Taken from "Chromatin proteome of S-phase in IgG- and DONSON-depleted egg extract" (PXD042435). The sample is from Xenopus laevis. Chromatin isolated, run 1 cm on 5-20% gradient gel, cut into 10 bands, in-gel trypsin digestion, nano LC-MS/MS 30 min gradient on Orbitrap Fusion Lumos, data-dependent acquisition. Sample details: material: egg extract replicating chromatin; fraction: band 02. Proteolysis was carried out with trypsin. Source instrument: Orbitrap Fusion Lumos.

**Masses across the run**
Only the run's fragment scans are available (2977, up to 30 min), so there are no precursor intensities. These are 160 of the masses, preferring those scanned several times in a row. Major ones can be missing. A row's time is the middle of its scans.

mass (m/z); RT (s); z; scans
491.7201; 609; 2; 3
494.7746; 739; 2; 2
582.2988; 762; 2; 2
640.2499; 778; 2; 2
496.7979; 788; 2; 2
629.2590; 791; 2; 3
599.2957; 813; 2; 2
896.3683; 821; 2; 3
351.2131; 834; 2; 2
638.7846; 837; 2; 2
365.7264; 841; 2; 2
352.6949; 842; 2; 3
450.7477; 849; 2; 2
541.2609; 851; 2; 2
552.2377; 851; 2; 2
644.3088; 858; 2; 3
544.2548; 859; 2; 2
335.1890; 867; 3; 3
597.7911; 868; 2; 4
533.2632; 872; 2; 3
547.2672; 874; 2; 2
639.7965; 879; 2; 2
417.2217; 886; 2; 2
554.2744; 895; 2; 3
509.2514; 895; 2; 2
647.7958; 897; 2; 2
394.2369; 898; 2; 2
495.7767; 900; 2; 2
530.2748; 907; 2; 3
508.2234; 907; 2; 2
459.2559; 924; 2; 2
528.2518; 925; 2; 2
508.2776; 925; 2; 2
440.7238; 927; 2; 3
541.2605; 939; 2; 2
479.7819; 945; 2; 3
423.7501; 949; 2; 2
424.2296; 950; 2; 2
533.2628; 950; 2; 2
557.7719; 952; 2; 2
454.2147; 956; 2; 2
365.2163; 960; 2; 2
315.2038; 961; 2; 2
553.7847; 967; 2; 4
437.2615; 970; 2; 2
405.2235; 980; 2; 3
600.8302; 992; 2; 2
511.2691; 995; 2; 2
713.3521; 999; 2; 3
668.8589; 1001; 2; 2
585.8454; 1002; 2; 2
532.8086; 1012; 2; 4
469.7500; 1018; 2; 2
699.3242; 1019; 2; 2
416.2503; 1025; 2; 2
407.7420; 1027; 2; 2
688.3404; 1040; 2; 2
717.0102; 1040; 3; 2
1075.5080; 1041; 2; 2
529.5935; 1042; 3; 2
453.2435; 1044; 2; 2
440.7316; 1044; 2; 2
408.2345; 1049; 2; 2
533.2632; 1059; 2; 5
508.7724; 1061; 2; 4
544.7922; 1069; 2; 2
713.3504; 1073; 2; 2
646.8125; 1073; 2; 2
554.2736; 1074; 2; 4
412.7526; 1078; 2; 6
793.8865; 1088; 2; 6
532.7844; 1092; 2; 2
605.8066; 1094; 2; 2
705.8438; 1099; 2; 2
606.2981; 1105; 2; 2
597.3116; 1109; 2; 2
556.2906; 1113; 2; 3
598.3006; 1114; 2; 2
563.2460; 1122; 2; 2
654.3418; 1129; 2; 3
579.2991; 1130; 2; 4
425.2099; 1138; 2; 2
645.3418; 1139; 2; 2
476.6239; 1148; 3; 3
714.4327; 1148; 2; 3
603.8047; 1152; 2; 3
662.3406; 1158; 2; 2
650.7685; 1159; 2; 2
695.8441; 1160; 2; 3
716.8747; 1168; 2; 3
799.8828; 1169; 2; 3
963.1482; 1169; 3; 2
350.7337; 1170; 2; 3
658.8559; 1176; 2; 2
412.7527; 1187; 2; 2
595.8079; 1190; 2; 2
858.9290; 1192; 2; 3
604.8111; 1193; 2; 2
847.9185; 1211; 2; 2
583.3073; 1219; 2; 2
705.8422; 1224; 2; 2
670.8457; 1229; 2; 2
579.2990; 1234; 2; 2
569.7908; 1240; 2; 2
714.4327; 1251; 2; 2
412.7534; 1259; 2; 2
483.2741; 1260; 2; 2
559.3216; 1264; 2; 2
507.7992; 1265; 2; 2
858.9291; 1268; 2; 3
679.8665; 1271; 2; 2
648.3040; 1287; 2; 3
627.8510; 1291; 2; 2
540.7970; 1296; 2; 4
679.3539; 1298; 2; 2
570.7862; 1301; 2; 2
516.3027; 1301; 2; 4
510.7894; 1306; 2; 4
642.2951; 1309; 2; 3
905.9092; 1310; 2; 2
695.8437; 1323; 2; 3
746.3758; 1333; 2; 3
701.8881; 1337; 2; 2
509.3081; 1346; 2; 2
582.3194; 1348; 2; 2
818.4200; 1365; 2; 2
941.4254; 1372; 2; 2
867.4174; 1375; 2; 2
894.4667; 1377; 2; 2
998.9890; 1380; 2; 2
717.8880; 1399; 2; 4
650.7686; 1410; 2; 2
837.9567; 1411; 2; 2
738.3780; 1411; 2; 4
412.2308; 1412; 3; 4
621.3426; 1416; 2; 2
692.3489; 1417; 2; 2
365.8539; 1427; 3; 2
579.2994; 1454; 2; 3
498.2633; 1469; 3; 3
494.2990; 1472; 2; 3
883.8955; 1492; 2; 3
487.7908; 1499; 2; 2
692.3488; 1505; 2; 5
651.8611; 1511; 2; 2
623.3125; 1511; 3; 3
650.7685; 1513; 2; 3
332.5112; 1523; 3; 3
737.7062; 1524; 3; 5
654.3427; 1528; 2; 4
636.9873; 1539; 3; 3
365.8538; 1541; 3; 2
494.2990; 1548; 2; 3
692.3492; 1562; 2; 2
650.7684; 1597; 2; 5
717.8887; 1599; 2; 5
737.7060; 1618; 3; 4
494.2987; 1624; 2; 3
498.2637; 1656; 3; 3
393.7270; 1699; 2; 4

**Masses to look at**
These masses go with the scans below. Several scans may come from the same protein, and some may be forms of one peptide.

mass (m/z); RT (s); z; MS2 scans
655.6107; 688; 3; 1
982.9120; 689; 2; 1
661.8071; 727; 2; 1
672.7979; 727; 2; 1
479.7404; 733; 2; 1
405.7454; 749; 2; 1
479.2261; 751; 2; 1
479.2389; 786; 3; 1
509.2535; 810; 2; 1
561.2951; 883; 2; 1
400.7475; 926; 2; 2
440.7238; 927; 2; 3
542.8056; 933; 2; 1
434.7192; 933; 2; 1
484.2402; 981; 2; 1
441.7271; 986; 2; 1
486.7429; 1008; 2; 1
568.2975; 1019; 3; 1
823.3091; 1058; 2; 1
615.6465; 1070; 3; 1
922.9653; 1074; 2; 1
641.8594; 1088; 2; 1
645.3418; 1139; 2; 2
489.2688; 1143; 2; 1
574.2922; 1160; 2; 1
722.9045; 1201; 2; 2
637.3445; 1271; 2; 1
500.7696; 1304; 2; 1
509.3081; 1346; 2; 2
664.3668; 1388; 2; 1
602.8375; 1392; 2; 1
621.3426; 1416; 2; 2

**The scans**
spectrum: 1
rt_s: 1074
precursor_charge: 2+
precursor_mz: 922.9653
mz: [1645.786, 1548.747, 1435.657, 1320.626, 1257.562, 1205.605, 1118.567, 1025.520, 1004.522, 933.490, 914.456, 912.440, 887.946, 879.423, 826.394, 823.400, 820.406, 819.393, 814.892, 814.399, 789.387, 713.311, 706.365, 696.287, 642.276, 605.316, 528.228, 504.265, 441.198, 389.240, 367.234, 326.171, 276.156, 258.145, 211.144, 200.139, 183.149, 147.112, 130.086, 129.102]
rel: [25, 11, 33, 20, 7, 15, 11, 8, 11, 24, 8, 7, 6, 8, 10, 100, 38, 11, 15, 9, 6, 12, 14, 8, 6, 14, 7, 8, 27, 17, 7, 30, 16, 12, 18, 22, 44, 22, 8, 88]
Peptide candidates:
1) AKPLDDSNAINTTDLEK (99%)
From: Nuclear pore complex protein Nup153 (ranbp2.L, A0A8J1MB46)
Explained peaks:
ion	m/z
y15++	823.40
y1-H2O+	129.10
int(PL-CO)	183.15
y7+	820.41
y13+	1435.66
int(PLD)	326.17
int(PLDD)	441.20
y15+	1645.79
y8+	933.49
y1+	147.11
b2+	200.14
y12+	1320.63
int(PL)	211.14
y3+	389.24
y2+	276.16
y15-NH3++	814.89
y11+	1205.61
y6+	706.37
y5+	605.32
y2-H2O+	258.15
y10+	1118.57
y9+	1004.52
y14+	1548.75
y15-H2O++	814.40
y4+	504.27
p-NH3++	914.46
y1-NH3+	130.09
b10+	1025.52
b9+	912.44
int(PLDDS)	528.23
int(PLDDSN)	642.28

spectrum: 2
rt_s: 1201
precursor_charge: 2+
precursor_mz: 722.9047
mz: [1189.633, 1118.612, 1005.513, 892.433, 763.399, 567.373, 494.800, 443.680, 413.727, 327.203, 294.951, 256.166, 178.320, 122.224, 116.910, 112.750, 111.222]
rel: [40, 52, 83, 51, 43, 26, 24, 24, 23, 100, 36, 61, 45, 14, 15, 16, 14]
Peptide candidates:
1) AAIAILEETTKER (90%)
From: Nuclear pore complex protein Nup153 (ranbp2.L, A0A8J1MB46)
Explained peaks:
ion	m/z
b4+	327.20
y8+	1005.51
b3+	256.17
y9+	1118.61
y7+	892.43
y6+	763.40
y10+	1189.63

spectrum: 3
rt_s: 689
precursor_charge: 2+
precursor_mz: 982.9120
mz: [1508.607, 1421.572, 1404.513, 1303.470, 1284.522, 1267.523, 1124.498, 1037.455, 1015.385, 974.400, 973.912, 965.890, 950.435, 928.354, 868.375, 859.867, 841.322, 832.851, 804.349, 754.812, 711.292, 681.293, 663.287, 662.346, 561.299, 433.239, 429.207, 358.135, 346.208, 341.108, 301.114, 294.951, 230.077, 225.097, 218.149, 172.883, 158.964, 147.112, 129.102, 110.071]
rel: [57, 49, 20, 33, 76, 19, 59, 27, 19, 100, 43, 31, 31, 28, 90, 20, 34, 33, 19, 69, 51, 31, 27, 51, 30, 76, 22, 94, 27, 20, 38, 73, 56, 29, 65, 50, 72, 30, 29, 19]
Peptide candidates:
1) NDAGVSHC(+57.02)SSC(+57.02)QTQSQAK (99%)
From: Nuclear pore complex protein Nup153 (ranbp2.L, A0A8J1MB46)
Explained peaks:
ion	m/z
p-NH3++	974.40
b4+	358.14
y16++	868.38
y11+	1284.52
y4+	433.24
y13++	754.81
y2+	218.15
y10+	1124.50
y13+	1508.61
b2+	230.08
y12++	711.29
y6+	662.35
y12+	1421.57
p-H2O++	973.91
b3+	301.11
b8+	841.32
y15++	832.85
b12+	1303.47
y8+	950.44
b7+	681.29
y5+	561.30
y1+	147.11
int(SH)	225.10
y1-H2O+	129.10
b9+	928.35
y3+	346.21
b7-H2O+	663.29
y9+	1037.46
b13+	1404.51
b4-NH3+	341.11
y16-NH3++	859.87
y14++	804.35
H immonium	110.07
b10+	1015.39

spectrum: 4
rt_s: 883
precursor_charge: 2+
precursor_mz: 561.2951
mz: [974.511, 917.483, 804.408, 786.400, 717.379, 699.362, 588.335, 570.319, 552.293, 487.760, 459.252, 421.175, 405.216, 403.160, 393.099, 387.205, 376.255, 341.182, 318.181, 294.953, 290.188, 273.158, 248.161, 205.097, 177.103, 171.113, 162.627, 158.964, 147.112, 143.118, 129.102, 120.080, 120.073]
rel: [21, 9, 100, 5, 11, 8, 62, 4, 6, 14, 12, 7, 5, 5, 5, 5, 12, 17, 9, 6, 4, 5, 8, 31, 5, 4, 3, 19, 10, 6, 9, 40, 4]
Peptide candidates:
1) FGISEPDKTK (99%)
From: Nuclear pore complex protein Nup153 (ranbp2.L, A0A8J1MB46)
Explained peaks:
ion	m/z
y7+	804.41
y5+	588.34
F immonium	120.08
b2+	205.10
y9+	974.51
int(PDK)	341.18
y9++	487.76
y3+	376.26
y8++	459.25
y6+	717.38
y1+	147.11
y1-H2O+	129.10
y8+	917.48
b3+	318.18
y2+	248.16
y6-H2O+	699.36
p-H2O++	552.29
int(GI-CO)	143.12
b4+	405.22
a2+	177.10
y7-H2O+	786.40
b4-H2O+	387.21
y5-H2O+	570.32
a3+	290.19
int(GI)	171.11

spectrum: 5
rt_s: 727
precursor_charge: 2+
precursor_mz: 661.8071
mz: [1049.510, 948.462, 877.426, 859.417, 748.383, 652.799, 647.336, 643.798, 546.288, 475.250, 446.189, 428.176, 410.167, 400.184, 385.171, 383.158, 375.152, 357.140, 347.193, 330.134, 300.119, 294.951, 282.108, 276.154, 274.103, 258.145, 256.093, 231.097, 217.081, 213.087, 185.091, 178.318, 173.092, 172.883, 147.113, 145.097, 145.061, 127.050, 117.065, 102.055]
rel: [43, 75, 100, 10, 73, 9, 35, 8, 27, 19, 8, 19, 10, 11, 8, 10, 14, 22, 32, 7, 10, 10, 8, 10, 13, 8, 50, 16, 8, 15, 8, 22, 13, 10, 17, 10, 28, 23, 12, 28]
Peptide candidates:
1) GSETAETTAQAEK (99%)
From: Nuclear pore complex protein Nup153 (ranbp2.L, A0A8J1MB46)
Explained peaks:
ion	m/z
y8+	877.43
y9+	948.46
y7+	748.38
b3-H2O+	256.09
y10+	1049.51
y6+	647.34
y3+	347.19
E immonium	102.06
b2+	145.06
y5+	546.29
b2-H2O+	127.05
b4-H2O+	357.14
b5-H2O+	428.18
y4+	475.25
y1+	147.11
int(ET)	231.10
int(ET-H2O)	213.09
b4+	375.15
b3+	274.10
int(TA)	173.09
a2+	117.07
int(AQAE)	400.18
y2+	276.15
y8-H2O+	859.42
int(TA-CO)	145.10
p-H2O++	652.80
y2-H2O+	258.15
b5+	446.19
int(SE)	217.08

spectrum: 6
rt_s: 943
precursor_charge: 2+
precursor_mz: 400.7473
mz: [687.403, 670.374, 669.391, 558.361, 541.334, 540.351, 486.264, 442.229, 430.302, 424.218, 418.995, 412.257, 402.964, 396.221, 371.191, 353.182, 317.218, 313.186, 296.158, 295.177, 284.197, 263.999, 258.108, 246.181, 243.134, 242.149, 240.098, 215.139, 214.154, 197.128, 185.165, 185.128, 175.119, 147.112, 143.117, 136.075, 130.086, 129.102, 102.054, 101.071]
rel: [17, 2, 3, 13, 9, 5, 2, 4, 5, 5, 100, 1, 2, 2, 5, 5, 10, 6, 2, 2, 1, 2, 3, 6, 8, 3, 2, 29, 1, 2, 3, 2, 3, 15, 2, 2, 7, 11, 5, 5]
Peptide candidates:
1) LEQLAVK (90%)
2) IEQAIVK (10%)
More than one sequence is compatible with the scan.
From: Nuclear pore complex protein Nup153 (ranbp2.L, A0A8J1MB46)
Explained peaks for the leading candidate:
ion	m/z
a2+	215.14
y6+	687.40
y1+	147.11
y5+	558.36
y1-H2O+	129.10
y3+	317.22
y5-NH3+	541.33
b2+	243.13
y1-NH3+	130.09
y2+	246.18
int(QLA)	313.19
b3+	371.19
E immonium	102.05
y4+	430.30
b3-H2O+	353.18
Q immonium	101.07
int(EQLA)	442.23
int(QL)	242.15
int(EQ)	258.11
y6-H2O+	669.39
int(EQ-H2O)	240.10
y6-NH3+	670.37
int(LA)	185.13
int(QLAV)	412.26
int(LAV)	284.20
int(QL-CO)	214.15

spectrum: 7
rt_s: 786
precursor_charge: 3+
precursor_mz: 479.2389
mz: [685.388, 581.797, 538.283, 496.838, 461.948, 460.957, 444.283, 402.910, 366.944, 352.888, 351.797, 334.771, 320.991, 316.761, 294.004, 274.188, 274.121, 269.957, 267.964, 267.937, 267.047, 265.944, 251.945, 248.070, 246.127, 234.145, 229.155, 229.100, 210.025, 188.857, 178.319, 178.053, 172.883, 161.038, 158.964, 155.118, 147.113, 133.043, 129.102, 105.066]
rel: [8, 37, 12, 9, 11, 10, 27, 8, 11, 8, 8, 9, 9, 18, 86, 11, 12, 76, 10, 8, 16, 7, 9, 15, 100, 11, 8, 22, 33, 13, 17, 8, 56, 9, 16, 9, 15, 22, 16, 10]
Peptide candidates:
1) C(+57.02)ISC(+57.02)QNTKPLSK (90%)
From: Nuclear pore complex protein Nup153 (ranbp2.L, A0A8J1MB46)
Explained peaks:
ion	m/z
a2+	246.13
y10++	581.80
y4+	444.28
a1+	133.04
y1-H2O+	129.10
y1+	147.11
b2+	274.12
y9++	538.28
y2+	234.15

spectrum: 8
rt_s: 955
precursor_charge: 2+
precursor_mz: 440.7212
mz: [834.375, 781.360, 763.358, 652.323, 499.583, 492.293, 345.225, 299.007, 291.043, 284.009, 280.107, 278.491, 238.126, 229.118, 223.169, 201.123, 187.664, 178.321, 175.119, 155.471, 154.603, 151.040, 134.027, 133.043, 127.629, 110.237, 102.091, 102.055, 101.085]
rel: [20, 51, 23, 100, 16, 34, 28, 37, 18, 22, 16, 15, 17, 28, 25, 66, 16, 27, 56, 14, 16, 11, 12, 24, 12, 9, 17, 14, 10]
Peptide candidates:
1) VEC(+57.02)FAVR (99%)
From: Nuclear pore complex protein Nup153 (ranbp2.L, A0A8J1MB46)
Explained peaks:
ion	m/z
y5+	652.32
a2+	201.12
y1+	175.12
y6+	781.36
y4+	492.29
b2+	229.12
y3+	345.23
C(cam) immonium	133.04
y6-H2O+	763.36
E immonium	102.06

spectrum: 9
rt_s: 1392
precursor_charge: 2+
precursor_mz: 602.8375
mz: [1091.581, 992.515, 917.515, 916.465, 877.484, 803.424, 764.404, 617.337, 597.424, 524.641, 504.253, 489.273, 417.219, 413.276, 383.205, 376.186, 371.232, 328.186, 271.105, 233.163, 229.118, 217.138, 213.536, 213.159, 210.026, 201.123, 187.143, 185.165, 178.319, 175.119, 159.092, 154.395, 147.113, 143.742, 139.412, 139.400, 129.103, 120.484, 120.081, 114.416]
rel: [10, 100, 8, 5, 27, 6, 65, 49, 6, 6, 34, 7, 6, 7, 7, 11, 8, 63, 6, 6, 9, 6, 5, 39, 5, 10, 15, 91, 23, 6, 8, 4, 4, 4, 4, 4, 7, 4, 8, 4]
Peptide candidates:
1) LVDLFLSNQR (99%)
From: Nuclear pore complex protein Nup153 (ranbp2.L, A0A8J1MB46)
Explained peaks:
ion	m/z
y8+	992.52
a2+	185.17
y6+	764.40
b3+	328.19
y5+	617.34
b2+	213.16
y4+	504.25
y7+	877.48
int(DLF)	376.19
int(LS)	201.12
y9+	1091.58
int(DL)	229.12
F immonium	120.08
int(DLFL)	489.27
y1+	175.12
y3+	417.22

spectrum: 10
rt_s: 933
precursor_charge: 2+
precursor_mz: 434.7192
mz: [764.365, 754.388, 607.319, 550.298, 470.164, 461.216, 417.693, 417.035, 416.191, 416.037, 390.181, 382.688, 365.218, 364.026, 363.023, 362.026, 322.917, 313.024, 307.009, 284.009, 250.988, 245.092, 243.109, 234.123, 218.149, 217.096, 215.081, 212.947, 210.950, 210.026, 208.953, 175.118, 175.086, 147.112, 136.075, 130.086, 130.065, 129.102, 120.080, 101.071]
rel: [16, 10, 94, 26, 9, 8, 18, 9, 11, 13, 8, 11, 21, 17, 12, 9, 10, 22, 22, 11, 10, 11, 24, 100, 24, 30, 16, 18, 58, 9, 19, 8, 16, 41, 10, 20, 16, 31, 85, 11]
Peptide candidates:
1) NFGGQFAK (99%)
From: Nuclear pore complex protein Nup153 (ranbp2.L, A0A8J1MB46)
Explained peaks:
ion	m/z
a2+	234.12
y6+	607.32
F immonium	120.08
y1+	147.11
y1-H2O+	129.10
y5+	550.30
y2+	218.15
int(GGQ)	243.11
y3+	365.22
y1-NH3+	130.09
Q immonium	101.07
b2-NH3+	245.09
y7+	754.39

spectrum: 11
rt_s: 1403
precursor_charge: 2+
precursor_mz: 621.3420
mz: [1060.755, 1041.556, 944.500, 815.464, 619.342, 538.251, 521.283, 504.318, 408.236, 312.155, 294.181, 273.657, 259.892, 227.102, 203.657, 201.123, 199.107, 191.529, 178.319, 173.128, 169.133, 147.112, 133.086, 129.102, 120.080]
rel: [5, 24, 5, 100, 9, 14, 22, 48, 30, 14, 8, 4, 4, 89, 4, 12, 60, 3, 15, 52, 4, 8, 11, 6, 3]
Peptide candidates:
1) SIPEPVDPLFK (99%)
From: Nuclear pore complex protein Nup153 (ranbp2.L, A0A8J1MB46)
Explained peaks:
ion	m/z
y7+	815.46
int(PE)	227.10
int(PE-CO)	199.11
a2+	173.13
y4+	504.32
y7++	408.24
y9+	1041.56
y9++	521.28
int(PEPVD)	538.25
int(PVD)	312.16
b2+	201.12
y5+	619.34
y2+	294.18
y1+	147.11
y1-H2O+	129.10
y8+	944.50
F immonium	120.08

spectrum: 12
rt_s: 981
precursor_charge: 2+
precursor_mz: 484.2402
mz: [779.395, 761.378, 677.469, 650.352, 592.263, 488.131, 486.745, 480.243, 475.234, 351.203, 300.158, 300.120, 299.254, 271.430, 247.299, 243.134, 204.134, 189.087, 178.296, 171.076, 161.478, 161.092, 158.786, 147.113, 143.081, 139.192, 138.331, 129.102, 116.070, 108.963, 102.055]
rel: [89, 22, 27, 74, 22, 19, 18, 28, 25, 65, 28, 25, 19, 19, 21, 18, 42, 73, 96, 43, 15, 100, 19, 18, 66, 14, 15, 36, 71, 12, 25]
Peptide candidates:
1) STEGIEFGK (99%)
From: Nuclear pore complex protein Nup153 (ranbp2.L, A0A8J1MB46)
Explained peaks:
ion	m/z
a2+	161.09
y7+	779.40
y6+	650.35
b2+	189.09
y3+	351.20
b2-H2O+	171.08
y2+	204.13
y1-H2O+	129.10
int(EGI)	300.16
y4+	480.24
b3-H2O+	300.12
E immonium	102.06
p-H2O++	475.23
y7-H2O+	761.38
int(IE)	243.13
y1+	147.11

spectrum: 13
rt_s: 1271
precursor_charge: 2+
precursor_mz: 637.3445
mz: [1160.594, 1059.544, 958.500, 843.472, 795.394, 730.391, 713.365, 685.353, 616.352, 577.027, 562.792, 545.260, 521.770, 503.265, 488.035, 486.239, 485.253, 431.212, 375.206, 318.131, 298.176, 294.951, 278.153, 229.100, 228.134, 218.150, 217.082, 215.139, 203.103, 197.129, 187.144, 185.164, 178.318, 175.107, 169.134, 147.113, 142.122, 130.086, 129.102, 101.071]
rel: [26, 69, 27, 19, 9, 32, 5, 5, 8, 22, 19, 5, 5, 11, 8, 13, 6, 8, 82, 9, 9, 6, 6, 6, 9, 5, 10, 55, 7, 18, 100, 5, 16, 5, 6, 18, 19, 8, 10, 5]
Peptide candidates:
1) ITTDINLQPMK (50%)
2) LTTDLNLQPMK (50%)
Mass alone cannot separate the I and L versions.
From: Nuclear pore complex protein Nup153 (ranbp2.L, A0A8J1MB46)
Explained peaks for the leading candidate:
ion	m/z
a2+	187.14
y3+	375.21
y9+	1059.54
b2+	215.14
y6+	730.39
y8+	958.50
y10+	1160.59
y7+	843.47
y1+	147.11
b2-H2O+	197.13
y4-NH3+	486.24
y4+	503.27
int(TD)	217.08
y1-H2O+	129.10
b3-H2O+	298.18
int(TTD)	318.13
int(IN)	228.13
y1-NH3+	130.09
y5+	616.35
b4+	431.21
int(TT)	203.10
int(PM)	229.10
y4-H2O+	485.25
y2+	278.15
int(TT-CO)	175.11
Q immonium	101.07
y9-NH3++	521.77
y6-NH3+	713.37

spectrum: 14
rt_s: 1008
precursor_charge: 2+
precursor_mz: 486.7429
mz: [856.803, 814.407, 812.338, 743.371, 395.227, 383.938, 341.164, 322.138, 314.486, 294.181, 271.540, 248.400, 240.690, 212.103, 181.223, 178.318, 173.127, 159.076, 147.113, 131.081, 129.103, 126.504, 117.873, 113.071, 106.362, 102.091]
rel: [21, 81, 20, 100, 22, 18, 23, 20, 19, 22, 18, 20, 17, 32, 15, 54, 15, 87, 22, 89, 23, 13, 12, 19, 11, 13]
Peptide candidates:
1) ASASNFTFK (99%)
From: Nuclear pore complex protein Nup153 (ranbp2.L, A0A8J1MB46)
Explained peaks:
ion	m/z
y6+	743.37
a2+	131.08
b2+	159.08
y7+	814.41
b3-H2O+	212.10
y1-H2O+	129.10
y1+	147.11
y2+	294.18
y3+	395.23

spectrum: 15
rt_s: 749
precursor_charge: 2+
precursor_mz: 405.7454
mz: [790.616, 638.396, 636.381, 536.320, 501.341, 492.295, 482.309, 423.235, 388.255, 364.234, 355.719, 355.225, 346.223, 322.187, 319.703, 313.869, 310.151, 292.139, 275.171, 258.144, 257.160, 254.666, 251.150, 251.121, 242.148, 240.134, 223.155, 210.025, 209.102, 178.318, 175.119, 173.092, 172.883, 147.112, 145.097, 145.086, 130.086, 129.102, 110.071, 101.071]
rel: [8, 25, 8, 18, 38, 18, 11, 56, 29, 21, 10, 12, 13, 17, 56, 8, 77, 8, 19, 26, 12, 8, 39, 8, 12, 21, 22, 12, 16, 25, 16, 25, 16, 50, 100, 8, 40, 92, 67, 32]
Peptide candidates:
1) TAHLIQK (99%)
From: Nuclear pore complex protein Nup153 (ranbp2.L, A0A8J1MB46)
Explained peaks:
ion	m/z
a2+	145.10
y1-H2O+	129.10
b3+	310.15
H immonium	110.07
y5++	319.70
b4+	423.24
y1+	147.11
y1-NH3+	130.09
int(HL)	251.15
y4+	501.34
Q immonium	101.07
y3+	388.26
y2-NH3+	258.14
y5+	638.40
b2+	173.09
int(HL-CO)	223.16
int(HLI)	364.23
y2+	275.17
int(HLIQ)	492.30
b5+	536.32
int(AHL)	322.19
int(AH)	209.10
y6++	355.23
y2-H2O+	257.16
int(IQ)	242.15
b3-H2O+	292.14

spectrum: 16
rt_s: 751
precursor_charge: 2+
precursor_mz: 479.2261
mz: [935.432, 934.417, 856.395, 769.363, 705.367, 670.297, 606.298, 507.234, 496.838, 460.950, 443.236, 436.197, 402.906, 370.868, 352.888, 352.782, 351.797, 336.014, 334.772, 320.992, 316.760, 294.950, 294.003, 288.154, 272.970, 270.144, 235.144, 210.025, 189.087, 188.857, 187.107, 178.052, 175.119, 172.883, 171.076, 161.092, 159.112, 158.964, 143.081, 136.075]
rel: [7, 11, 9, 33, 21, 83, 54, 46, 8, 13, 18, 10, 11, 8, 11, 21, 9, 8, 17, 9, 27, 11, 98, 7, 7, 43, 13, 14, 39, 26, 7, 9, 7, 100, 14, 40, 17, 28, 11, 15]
Peptide candidates:
1) TSVYAM(+15.99)NR (99%)
From: Nuclear pore complex protein Nup153 (ranbp2.L, A0A8J1MB46)
Explained peaks:
ion	m/z
y5+	670.30
y5-CH4SO+	606.30
y4+	507.23
b3-H2O+	270.14
a2+	161.09
b2+	189.09
y6+	769.36
y6-CH4SO+	705.37
y4-CH4SO+	443.24
Y immonium	136.08
b2-H2O+	171.08
y3+	436.20
y7+	856.40
y1+	175.12
b3+	288.15

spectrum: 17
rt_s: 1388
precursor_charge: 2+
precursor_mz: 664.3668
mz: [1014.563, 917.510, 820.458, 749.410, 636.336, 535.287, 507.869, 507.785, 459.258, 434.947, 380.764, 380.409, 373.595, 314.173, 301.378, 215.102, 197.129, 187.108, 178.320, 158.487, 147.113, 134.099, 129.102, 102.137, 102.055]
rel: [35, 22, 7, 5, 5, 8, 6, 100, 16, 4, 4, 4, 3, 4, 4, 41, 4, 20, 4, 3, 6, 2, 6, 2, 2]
Peptide candidates:
1) DVVPPALTPSGFK (99%)
From: Nuclear pore complex protein Nup153 (ranbp2.L, A0A8J1MB46)
Explained peaks:
ion	m/z
y10++	507.79
b2+	215.10
y10+	1014.56
y9+	917.51
a2+	187.11
y9++	459.26
y5+	535.29
y8+	820.46
y1+	147.11
y1-H2O+	129.10
y6+	636.34
b3+	314.17
int(VP)	197.13

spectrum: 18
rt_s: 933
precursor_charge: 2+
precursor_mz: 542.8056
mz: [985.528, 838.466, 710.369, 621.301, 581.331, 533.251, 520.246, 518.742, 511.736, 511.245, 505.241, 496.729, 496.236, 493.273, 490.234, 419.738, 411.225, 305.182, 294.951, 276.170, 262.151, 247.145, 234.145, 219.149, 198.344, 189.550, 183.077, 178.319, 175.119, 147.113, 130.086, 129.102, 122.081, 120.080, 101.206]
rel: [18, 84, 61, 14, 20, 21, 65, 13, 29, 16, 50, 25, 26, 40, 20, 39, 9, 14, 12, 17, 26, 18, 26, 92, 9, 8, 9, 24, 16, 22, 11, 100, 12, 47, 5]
Peptide candidates:
1) VFKEYLASK (99%)
From: Nuclear pore complex protein Nup153 (ranbp2.L, A0A8J1MB46)
Explained peaks:
ion	m/z
y1-H2O+	129.10
a2+	219.15
y7+	838.47
y6+	710.37
F immonium	120.08
y8++	493.27
y7++	419.74
y2+	234.15
y1+	147.11
y5+	581.33
b2+	247.15
y8+	985.53
int(FK)	276.17
y3+	305.18
y1-NH3+	130.09
y7-NH3++	411.23

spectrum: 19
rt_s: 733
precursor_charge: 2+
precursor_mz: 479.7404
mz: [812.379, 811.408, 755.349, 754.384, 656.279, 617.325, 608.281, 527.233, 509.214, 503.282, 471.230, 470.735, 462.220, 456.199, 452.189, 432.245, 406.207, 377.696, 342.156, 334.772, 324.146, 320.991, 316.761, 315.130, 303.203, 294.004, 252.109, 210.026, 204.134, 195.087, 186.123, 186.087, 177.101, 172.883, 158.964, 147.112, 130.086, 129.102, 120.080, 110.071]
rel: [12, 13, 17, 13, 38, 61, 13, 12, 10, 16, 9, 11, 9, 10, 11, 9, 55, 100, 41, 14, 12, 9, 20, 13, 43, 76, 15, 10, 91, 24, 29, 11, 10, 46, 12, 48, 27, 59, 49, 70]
Peptide candidates:
1) FGHNAEVGK (99%)
From: Nuclear pore complex protein Nup153 (ranbp2.L, A0A8J1MB46)
Explained peaks:
ion	m/z
y7++	377.70
y2+	204.13
H immonium	110.07
y6+	617.33
y1-H2O+	129.10
y8++	406.21
F immonium	120.08
y1+	147.11
y3+	303.20
b3+	342.16
b6+	656.28
y2-H2O+	186.12
y1-NH3+	130.09
int(GH)	195.09
b7+	755.35
y5+	503.28
int(HN)	252.11
y7+	754.38
y8+	811.41
int(NAE)	315.13
b3-H2O+	324.15
b5+	527.23
p-H2O++	470.74
int(HNAE)	452.19
int(NA)	186.09
a2+	177.10
b4+	456.20
p-NH3++	471.23
y4+	432.25

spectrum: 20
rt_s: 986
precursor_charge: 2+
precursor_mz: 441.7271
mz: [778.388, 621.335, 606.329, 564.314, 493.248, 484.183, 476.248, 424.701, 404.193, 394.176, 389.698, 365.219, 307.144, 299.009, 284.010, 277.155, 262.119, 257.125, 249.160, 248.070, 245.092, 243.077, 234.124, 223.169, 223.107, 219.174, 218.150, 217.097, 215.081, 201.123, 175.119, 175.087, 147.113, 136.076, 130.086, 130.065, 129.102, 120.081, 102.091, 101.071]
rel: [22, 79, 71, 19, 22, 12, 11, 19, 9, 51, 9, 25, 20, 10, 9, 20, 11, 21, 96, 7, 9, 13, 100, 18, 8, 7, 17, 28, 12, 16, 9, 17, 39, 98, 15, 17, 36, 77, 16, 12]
Peptide candidates:
1) NFGAQFAK (99%)
From: Nuclear pore complex protein Nup153 (ranbp2.L, A0A8J1MB46)
Explained peaks:
ion	m/z
a2+	234.12
y6+	621.34
F immonium	120.08
y1+	147.11
y1-H2O+	129.10
y3+	365.22
int(GAQ)	257.13
y5+	564.31
y2+	218.15
y2-NH3+	201.12
y1-NH3+	130.09
Q immonium	101.07
b2+	262.12
y4-NH3+	476.25
int(FGAQ)	404.19
b2-NH3+	245.09

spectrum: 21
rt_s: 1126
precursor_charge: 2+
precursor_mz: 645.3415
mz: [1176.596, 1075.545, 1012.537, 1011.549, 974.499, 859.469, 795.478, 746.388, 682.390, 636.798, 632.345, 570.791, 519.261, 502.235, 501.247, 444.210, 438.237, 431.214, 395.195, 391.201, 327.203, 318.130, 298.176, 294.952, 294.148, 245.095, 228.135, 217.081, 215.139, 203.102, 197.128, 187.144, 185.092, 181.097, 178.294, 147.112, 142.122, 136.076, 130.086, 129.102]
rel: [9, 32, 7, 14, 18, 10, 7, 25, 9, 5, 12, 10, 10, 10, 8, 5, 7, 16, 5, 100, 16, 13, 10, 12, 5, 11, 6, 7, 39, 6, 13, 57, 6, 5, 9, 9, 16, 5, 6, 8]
Peptide candidates:
1) ITTDINLQPM(+15.99)K (50%)
2) LTTDLNLQPM(+15.99)K (50%)
Mass alone cannot separate the I and L versions.
From: Nuclear pore complex protein Nup153 (ranbp2.L, A0A8J1MB46)
Explained peaks for the leading candidate:
ion	m/z
y3+	391.20
a2+	187.14
b2+	215.14
y9+	1075.55
y6+	746.39
y8+	974.50
b4+	431.21
y3-CH4SO+	327.20
y9-CH4SO+	1011.55
b2-H2O+	197.13
int(TTD)	318.13
y5+	632.35
int(PM(+15.99))	245.10
y4-NH3+	502.24
b3-H2O+	298.18
y7+	859.47
y4+	519.26
y6-CH4SO+	682.39
y1+	147.11
y10+	1176.60
y1-H2O+	129.10
y4-H2O+	501.25
int(TD)	217.08
y7-CH4SO+	795.48
y1-NH3+	130.09
int(TT-H2O)	185.09
int(IN)	228.14
int(TT)	203.10
y2+	294.15
int(TDIN)	444.21

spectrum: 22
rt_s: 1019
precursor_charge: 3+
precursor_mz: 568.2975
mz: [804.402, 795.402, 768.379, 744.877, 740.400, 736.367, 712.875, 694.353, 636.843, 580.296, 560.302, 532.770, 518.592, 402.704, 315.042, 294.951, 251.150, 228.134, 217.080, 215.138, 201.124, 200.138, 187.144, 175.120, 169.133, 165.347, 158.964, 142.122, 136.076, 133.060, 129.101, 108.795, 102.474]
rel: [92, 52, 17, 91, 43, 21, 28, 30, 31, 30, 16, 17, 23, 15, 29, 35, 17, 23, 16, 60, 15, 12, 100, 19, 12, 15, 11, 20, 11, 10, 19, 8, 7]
Peptide candidates:
1) ITTDINLQPM(+15.99)KGAER (50%)
2) LTTDLNLQPM(+15.99)KGAER (50%)
Mass alone cannot separate the I and L versions.
From: Nuclear pore complex protein Nup153 (ranbp2.L, A0A8J1MB46)
Explained peaks for the leading candidate:
ion	m/z
a2+	187.14
y7+	804.40
y13++	744.88
b2+	215.14
y14++	795.40
y7-CH4SO+	740.40
y11++	636.84
y12++	694.35
y10++	580.30
y13-CH4SO++	712.88
int(IN)	228.13
y13-NH3++	736.37
y1+	175.12
int(TD)	217.08
y7++	402.70
int(IN-CO)	200.14

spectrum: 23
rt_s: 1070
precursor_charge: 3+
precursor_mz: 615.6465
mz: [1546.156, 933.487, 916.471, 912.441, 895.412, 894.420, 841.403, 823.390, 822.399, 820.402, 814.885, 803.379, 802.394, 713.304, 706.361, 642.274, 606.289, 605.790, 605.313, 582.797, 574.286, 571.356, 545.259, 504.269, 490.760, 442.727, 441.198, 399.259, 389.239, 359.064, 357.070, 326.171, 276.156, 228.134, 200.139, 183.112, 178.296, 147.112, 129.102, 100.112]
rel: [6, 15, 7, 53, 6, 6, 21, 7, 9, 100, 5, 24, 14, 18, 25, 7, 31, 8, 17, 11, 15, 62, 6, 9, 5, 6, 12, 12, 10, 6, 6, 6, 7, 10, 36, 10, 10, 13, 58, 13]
The same neutral mass as scan 1, at another charge and at about the same time. The peaks in common include scan 1's y2+, y3+, y4+, y5+, y6+, y7+, y8+ and y15++.
Peptide candidates:
1) AKPLDDSNAINTTDLEK (99%)
From: Nuclear pore complex protein Nup153 (ranbp2.L, A0A8J1MB46)
Explained peaks:
ion	m/z
y7+	820.40
y1-H2O+	129.10
b9+	912.44
b2+	200.14
y6+	706.36
y7-NH3+	803.38
b8+	841.40
y5+	605.31
y8+	933.49
y7-H2O+	802.39
y1+	147.11
int(PLDD)	441.20
int(IN)	228.13
b2-NH3+	183.11
y3+	389.24
y4+	504.27
y2+	276.16
int(PLDDSN)	642.27
y15++	823.39
b9-NH3+	895.41
int(PLD)	326.17
y15-NH3++	814.89

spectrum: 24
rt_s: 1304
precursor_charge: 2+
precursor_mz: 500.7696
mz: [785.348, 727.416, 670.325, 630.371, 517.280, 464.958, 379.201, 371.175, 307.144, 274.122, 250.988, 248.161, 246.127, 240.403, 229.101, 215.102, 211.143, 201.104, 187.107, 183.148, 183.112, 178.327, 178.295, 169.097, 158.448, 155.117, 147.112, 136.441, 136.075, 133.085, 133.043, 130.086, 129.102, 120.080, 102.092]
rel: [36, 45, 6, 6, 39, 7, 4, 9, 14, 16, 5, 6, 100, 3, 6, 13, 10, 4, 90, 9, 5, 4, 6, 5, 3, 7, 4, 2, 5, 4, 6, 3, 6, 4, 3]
Peptide candidates:
1) C(+57.02)LPLPIC(+57.02)K (99%)
From: Nuclear pore complex protein Nup153 (ranbp2.L, A0A8J1MB46)
Explained peaks:
ion	m/z
a2+	246.13
y6+	727.42
y4+	517.28
b2+	274.12
y2+	307.14
int(LP)	211.14
int(LP-CO)	183.15
b3+	371.18
a1+	133.04
y1-H2O+	129.10
y1+	147.11
y1-NH3+	130.09

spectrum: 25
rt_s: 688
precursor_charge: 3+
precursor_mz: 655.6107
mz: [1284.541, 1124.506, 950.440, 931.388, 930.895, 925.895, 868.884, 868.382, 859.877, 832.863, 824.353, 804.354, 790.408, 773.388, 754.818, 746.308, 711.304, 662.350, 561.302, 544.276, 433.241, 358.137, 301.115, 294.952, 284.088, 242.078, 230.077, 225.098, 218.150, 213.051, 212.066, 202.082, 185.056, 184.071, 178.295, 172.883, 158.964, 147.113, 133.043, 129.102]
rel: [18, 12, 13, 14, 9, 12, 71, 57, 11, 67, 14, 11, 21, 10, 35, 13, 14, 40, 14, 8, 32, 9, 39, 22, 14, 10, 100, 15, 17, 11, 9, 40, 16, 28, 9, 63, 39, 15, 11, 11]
The same neutral mass as scan 3, at another charge and at about the same time. Shared peaks include that scan's y8+, y10+, y11+, y12++, y13++, y14++, y15++ and y16++.
Peptide candidates:
1) NDAGVSHC(+57.02)SSC(+57.02)QTQSQAK (99%)
From: Nuclear pore complex protein Nup153 (ranbp2.L, A0A8J1MB46)
Explained peaks:
ion	m/z
b2+	230.08
y16++ iso1	868.88
y15++	832.86
y16++	868.38
a2+	202.08
y6+	662.35
b3+	301.12
y13++	754.82
y4+	433.24
y7+	790.41
y11+	1284.54
y2+	218.15
int(SH)	225.10
y1+	147.11
y5+	561.30
y12++	711.30
b3-NH3+	284.09
y15-NH3++	824.35
y13-NH3++	746.31
y8+	950.44
y10+	1124.51
y17++	925.90
y16-NH3++	859.88
C(cam) immonium	133.04
y14++	804.35
y1-H2O+	129.10
b2-NH3+	213.05
y7-NH3+	773.39
b4+	358.14
b2-H2O+	212.07
y5-NH3+	544.28

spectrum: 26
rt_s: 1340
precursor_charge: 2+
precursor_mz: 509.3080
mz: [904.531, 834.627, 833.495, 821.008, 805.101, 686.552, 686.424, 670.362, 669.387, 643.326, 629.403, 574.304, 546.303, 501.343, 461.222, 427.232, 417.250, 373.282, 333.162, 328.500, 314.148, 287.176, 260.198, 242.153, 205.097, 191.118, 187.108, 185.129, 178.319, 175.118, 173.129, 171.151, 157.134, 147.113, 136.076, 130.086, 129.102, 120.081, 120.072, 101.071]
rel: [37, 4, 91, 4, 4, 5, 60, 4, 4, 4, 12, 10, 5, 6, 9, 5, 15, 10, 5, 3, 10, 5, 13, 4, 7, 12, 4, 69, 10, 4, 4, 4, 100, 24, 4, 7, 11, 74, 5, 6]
Peptide candidates:
1) LAFGQQLLK (99%)
From: Nuclear pore complex protein Nup153 (ranbp2.L, A0A8J1MB46)
Explained peaks:
ion	m/z
a2+	157.13
y7+	833.50
F immonium	120.08
b2+	185.13
y6+	686.42
y8+	904.53
y1+	147.11
y7++	417.25
y2+	260.20
y5+	629.40
y1-H2O+	129.10
y3+	373.28
int(GQQ)	314.15
int(FG)	205.10
y1-NH3+	130.09
y4+	501.34
Q immonium	101.07
int(GQQL)	427.23
int(QL)	242.15

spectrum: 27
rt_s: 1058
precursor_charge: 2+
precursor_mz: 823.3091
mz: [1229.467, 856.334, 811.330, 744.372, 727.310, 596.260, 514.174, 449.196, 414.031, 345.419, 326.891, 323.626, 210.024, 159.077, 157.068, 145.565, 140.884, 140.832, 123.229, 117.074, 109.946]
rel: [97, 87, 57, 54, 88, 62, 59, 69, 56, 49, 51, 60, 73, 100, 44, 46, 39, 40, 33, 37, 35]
Peptide candidates:
1) TGEEDEEEMFC(+57.02)NR (99%)
From: Nuclear pore complex protein Nup153 (ranbp2.L, A0A8J1MB46)
Explained peaks:
ion	m/z
b2+	159.08
y9+	1229.47
y5+	727.31
y6+	856.33
y3+	449.20
y4+	596.26
b5-H2O+	514.17

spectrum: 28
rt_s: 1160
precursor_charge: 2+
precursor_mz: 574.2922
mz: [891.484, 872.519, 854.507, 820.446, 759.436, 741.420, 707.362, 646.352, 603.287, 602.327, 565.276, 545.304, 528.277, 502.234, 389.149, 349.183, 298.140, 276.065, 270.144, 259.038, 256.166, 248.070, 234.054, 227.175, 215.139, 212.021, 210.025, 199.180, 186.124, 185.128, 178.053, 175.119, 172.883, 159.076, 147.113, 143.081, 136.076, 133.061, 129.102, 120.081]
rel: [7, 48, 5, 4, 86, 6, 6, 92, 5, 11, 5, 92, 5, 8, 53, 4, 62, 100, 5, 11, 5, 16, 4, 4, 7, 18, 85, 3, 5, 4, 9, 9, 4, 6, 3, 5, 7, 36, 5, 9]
Peptide candidates:
1) DC(+57.02)LLTPVSSR (99%)
From: Nuclear pore complex protein Nup153 (ranbp2.L, A0A8J1MB46)
Explained peaks:
ion	m/z
b2+	276.07
y5+	545.30
y6+	646.35
y7+	759.44
b3+	389.15
y8+	872.52
a2+	248.07
y1+	175.12
b4+	502.23
int(LT)	215.14
y7-H2O+	741.42
y5-NH3+	528.28
y8-H2O+	854.51
b5+	603.29
y3+	349.18
int(LL)	227.18
int(LL-CO)	199.18

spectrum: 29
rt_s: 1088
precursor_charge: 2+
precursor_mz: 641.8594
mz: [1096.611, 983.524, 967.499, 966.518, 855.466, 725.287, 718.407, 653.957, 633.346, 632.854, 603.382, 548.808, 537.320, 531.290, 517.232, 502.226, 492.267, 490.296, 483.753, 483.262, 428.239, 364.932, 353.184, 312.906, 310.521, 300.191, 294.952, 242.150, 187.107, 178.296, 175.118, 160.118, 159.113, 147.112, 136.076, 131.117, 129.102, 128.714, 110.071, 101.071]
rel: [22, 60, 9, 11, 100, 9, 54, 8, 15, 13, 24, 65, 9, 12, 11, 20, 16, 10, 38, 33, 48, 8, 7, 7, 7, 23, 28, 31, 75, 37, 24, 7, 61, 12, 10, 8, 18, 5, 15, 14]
Peptide candidates:
1) SVIQHDLTTLR (99%)
From: Nuclear pore complex protein Nup153 (ranbp2.L, A0A8J1MB46)
Explained peaks:
ion	m/z
y7+	855.47
b2+	187.11
y9++	548.81
a2+	159.11
y8+	983.52
y6+	718.41
y7++	428.24
y8-NH3++	483.75
y8-H2O++	483.26
int(IQ)	242.15
y5+	603.38
y1+	175.12
b3+	300.19
y9+	1096.61
y8++	492.27
p-NH3++	633.35
H immonium	110.07
Q immonium	101.07
p-H2O++	632.85
y4+	490.30

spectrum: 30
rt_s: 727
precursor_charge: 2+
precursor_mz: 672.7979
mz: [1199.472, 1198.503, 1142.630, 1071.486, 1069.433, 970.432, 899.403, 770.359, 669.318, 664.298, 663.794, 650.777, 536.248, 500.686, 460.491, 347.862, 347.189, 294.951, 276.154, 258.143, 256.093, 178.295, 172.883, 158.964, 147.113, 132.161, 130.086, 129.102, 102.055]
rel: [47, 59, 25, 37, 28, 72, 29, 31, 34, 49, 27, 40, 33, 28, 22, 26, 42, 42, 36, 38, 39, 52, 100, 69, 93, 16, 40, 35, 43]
Peptide candidates: none found

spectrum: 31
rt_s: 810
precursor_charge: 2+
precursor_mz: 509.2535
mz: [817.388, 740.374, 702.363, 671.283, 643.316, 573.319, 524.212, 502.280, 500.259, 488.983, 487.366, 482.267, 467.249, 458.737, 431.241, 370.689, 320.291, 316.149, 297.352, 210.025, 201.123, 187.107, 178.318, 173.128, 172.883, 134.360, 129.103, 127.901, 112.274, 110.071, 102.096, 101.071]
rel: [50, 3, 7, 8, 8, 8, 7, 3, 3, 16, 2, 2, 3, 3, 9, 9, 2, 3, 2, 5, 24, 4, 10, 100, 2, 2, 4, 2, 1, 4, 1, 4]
Peptide candidates:
1) TVDEAAHFK (99%)
From: Nuclear pore complex protein Nup153 (ranbp2.L, A0A8J1MB46)
Explained peaks:
ion	m/z
a2+	173.13
y7+	817.39
b2+	201.12
y3+	431.24
y5+	573.32
y6+	702.36
H immonium	110.07
y1-H2O+	129.10
y4+	502.28
p-H2O++	500.26
y8++	458.74
b3+	316.15

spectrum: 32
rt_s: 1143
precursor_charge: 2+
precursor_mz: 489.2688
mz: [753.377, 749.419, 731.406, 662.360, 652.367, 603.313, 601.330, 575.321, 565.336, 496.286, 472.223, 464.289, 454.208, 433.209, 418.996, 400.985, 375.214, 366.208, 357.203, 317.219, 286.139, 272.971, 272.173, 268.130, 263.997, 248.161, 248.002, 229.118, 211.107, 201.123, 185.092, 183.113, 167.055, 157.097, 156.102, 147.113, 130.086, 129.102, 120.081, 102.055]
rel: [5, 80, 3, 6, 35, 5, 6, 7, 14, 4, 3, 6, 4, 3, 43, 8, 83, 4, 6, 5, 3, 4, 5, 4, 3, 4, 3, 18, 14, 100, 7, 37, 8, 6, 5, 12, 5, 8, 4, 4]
Peptide candidates:
1) EVPSTFGIK (99%)
From: Nuclear pore complex protein Nup153 (ranbp2.L, A0A8J1MB46)
Explained peaks:
ion	m/z
a2+	201.12
y7++	375.21
y7+	749.42
y6+	652.37
b2+	229.12
b2-H2O+	211.11
y5+	565.34
y1+	147.11
y1-H2O+	129.10
int(PS)	185.09
int(PS-CO)	157.10
y4+	464.29
y1-NH3+	130.09
int(PSTFGI)	603.31
y3+	317.22
a1+	102.06
int(PST-H2O)	268.13
y7-H2O++	366.21
F immonium	120.08
int(PST)	286.14
y7-H2O+	731.41
int(PSTF)	433.21

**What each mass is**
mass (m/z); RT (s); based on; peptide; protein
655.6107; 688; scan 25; NDAGVSHC(+57.02)SSC(+57.02)QTQSQAK; ranbp2.L
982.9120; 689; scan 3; NDAGVSHC(+57.02)SSC(+57.02)QTQSQAK; ranbp2.L
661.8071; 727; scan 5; GSETAETTAQAEK; ranbp2.L
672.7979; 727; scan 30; not assigned; -
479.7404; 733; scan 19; FGHNAEVGK; ranbp2.L
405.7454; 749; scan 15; TAHLIQK; ranbp2.L
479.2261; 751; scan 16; TSVYAM(+15.99)NR; ranbp2.L
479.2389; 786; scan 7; C(+57.02)ISC(+57.02)QNTKPLSK; ranbp2.L
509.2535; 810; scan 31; TVDEAAHFK; ranbp2.L
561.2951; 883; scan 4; FGISEPDKTK; ranbp2.L
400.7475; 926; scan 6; LEQLAVK; ranbp2.L
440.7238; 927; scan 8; VEC(+57.02)FAVR; ranbp2.L
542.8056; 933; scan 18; VFKEYLASK; ranbp2.L
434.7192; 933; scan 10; NFGGQFAK; ranbp2.L
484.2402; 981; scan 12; STEGIEFGK; ranbp2.L
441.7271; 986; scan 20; NFGAQFAK; ranbp2.L
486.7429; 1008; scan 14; ASASNFTFK; ranbp2.L
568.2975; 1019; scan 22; ITTDINLQPM(+15.99)KGAER (I or L uncertain); ranbp2.L
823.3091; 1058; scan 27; TGEEDEEEMFC(+57.02)NR; ranbp2.L
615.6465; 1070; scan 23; AKPLDDSNAINTTDLEK; ranbp2.L
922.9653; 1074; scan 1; AKPLDDSNAINTTDLEK; ranbp2.L
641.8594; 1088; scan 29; SVIQHDLTTLR; ranbp2.L
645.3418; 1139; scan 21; ITTDINLQPM(+15.99)K (I or L uncertain); ranbp2.L
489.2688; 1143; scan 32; EVPSTFGIK; ranbp2.L
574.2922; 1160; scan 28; DC(+57.02)LLTPVSSR; ranbp2.L
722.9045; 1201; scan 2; AAIAILEETTKER; ranbp2.L
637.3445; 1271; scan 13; ITTDINLQPMK (I or L uncertain); ranbp2.L
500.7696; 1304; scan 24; C(+57.02)LPLPIC(+57.02)K; ranbp2.L
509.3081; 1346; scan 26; LAFGQQLLK; ranbp2.L
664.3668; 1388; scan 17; DVVPPALTPSGFK; ranbp2.L
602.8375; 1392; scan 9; LVDLFLSNQR; ranbp2.L
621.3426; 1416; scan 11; SIPEPVDPLFK; ranbp2.L

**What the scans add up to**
- Scans 1, 2, 3, 4, 5, 6, 7, 8, 9, 10, 11, 12, 13, 14, 15, 16, 17, 18, 19, 20, 21, 22, 23, 24, 25, 26, 27, 28, 29, 31 and 32: 28 peptides of Nuclear pore complex protein Nup153 (ranbp2.L, A0A8J1MB46). These scans cover residues 171-180, 209-217, 513-520, 552-562, 620-630, 901-908, 1186-1198, 1287-1295, 1400-1408, 1422-1439, 1490-1501, 1522-1529, 1582-1589, 1624-1645, 1694-1702, 1734-1742, 1770-1779, 1795-1807, 1831-1839, 1990-1996, 2034-2040, 2059-2075, 2250-2264, 2280-2286, 2310-2319 and 2331-2343 of its 2931 residues.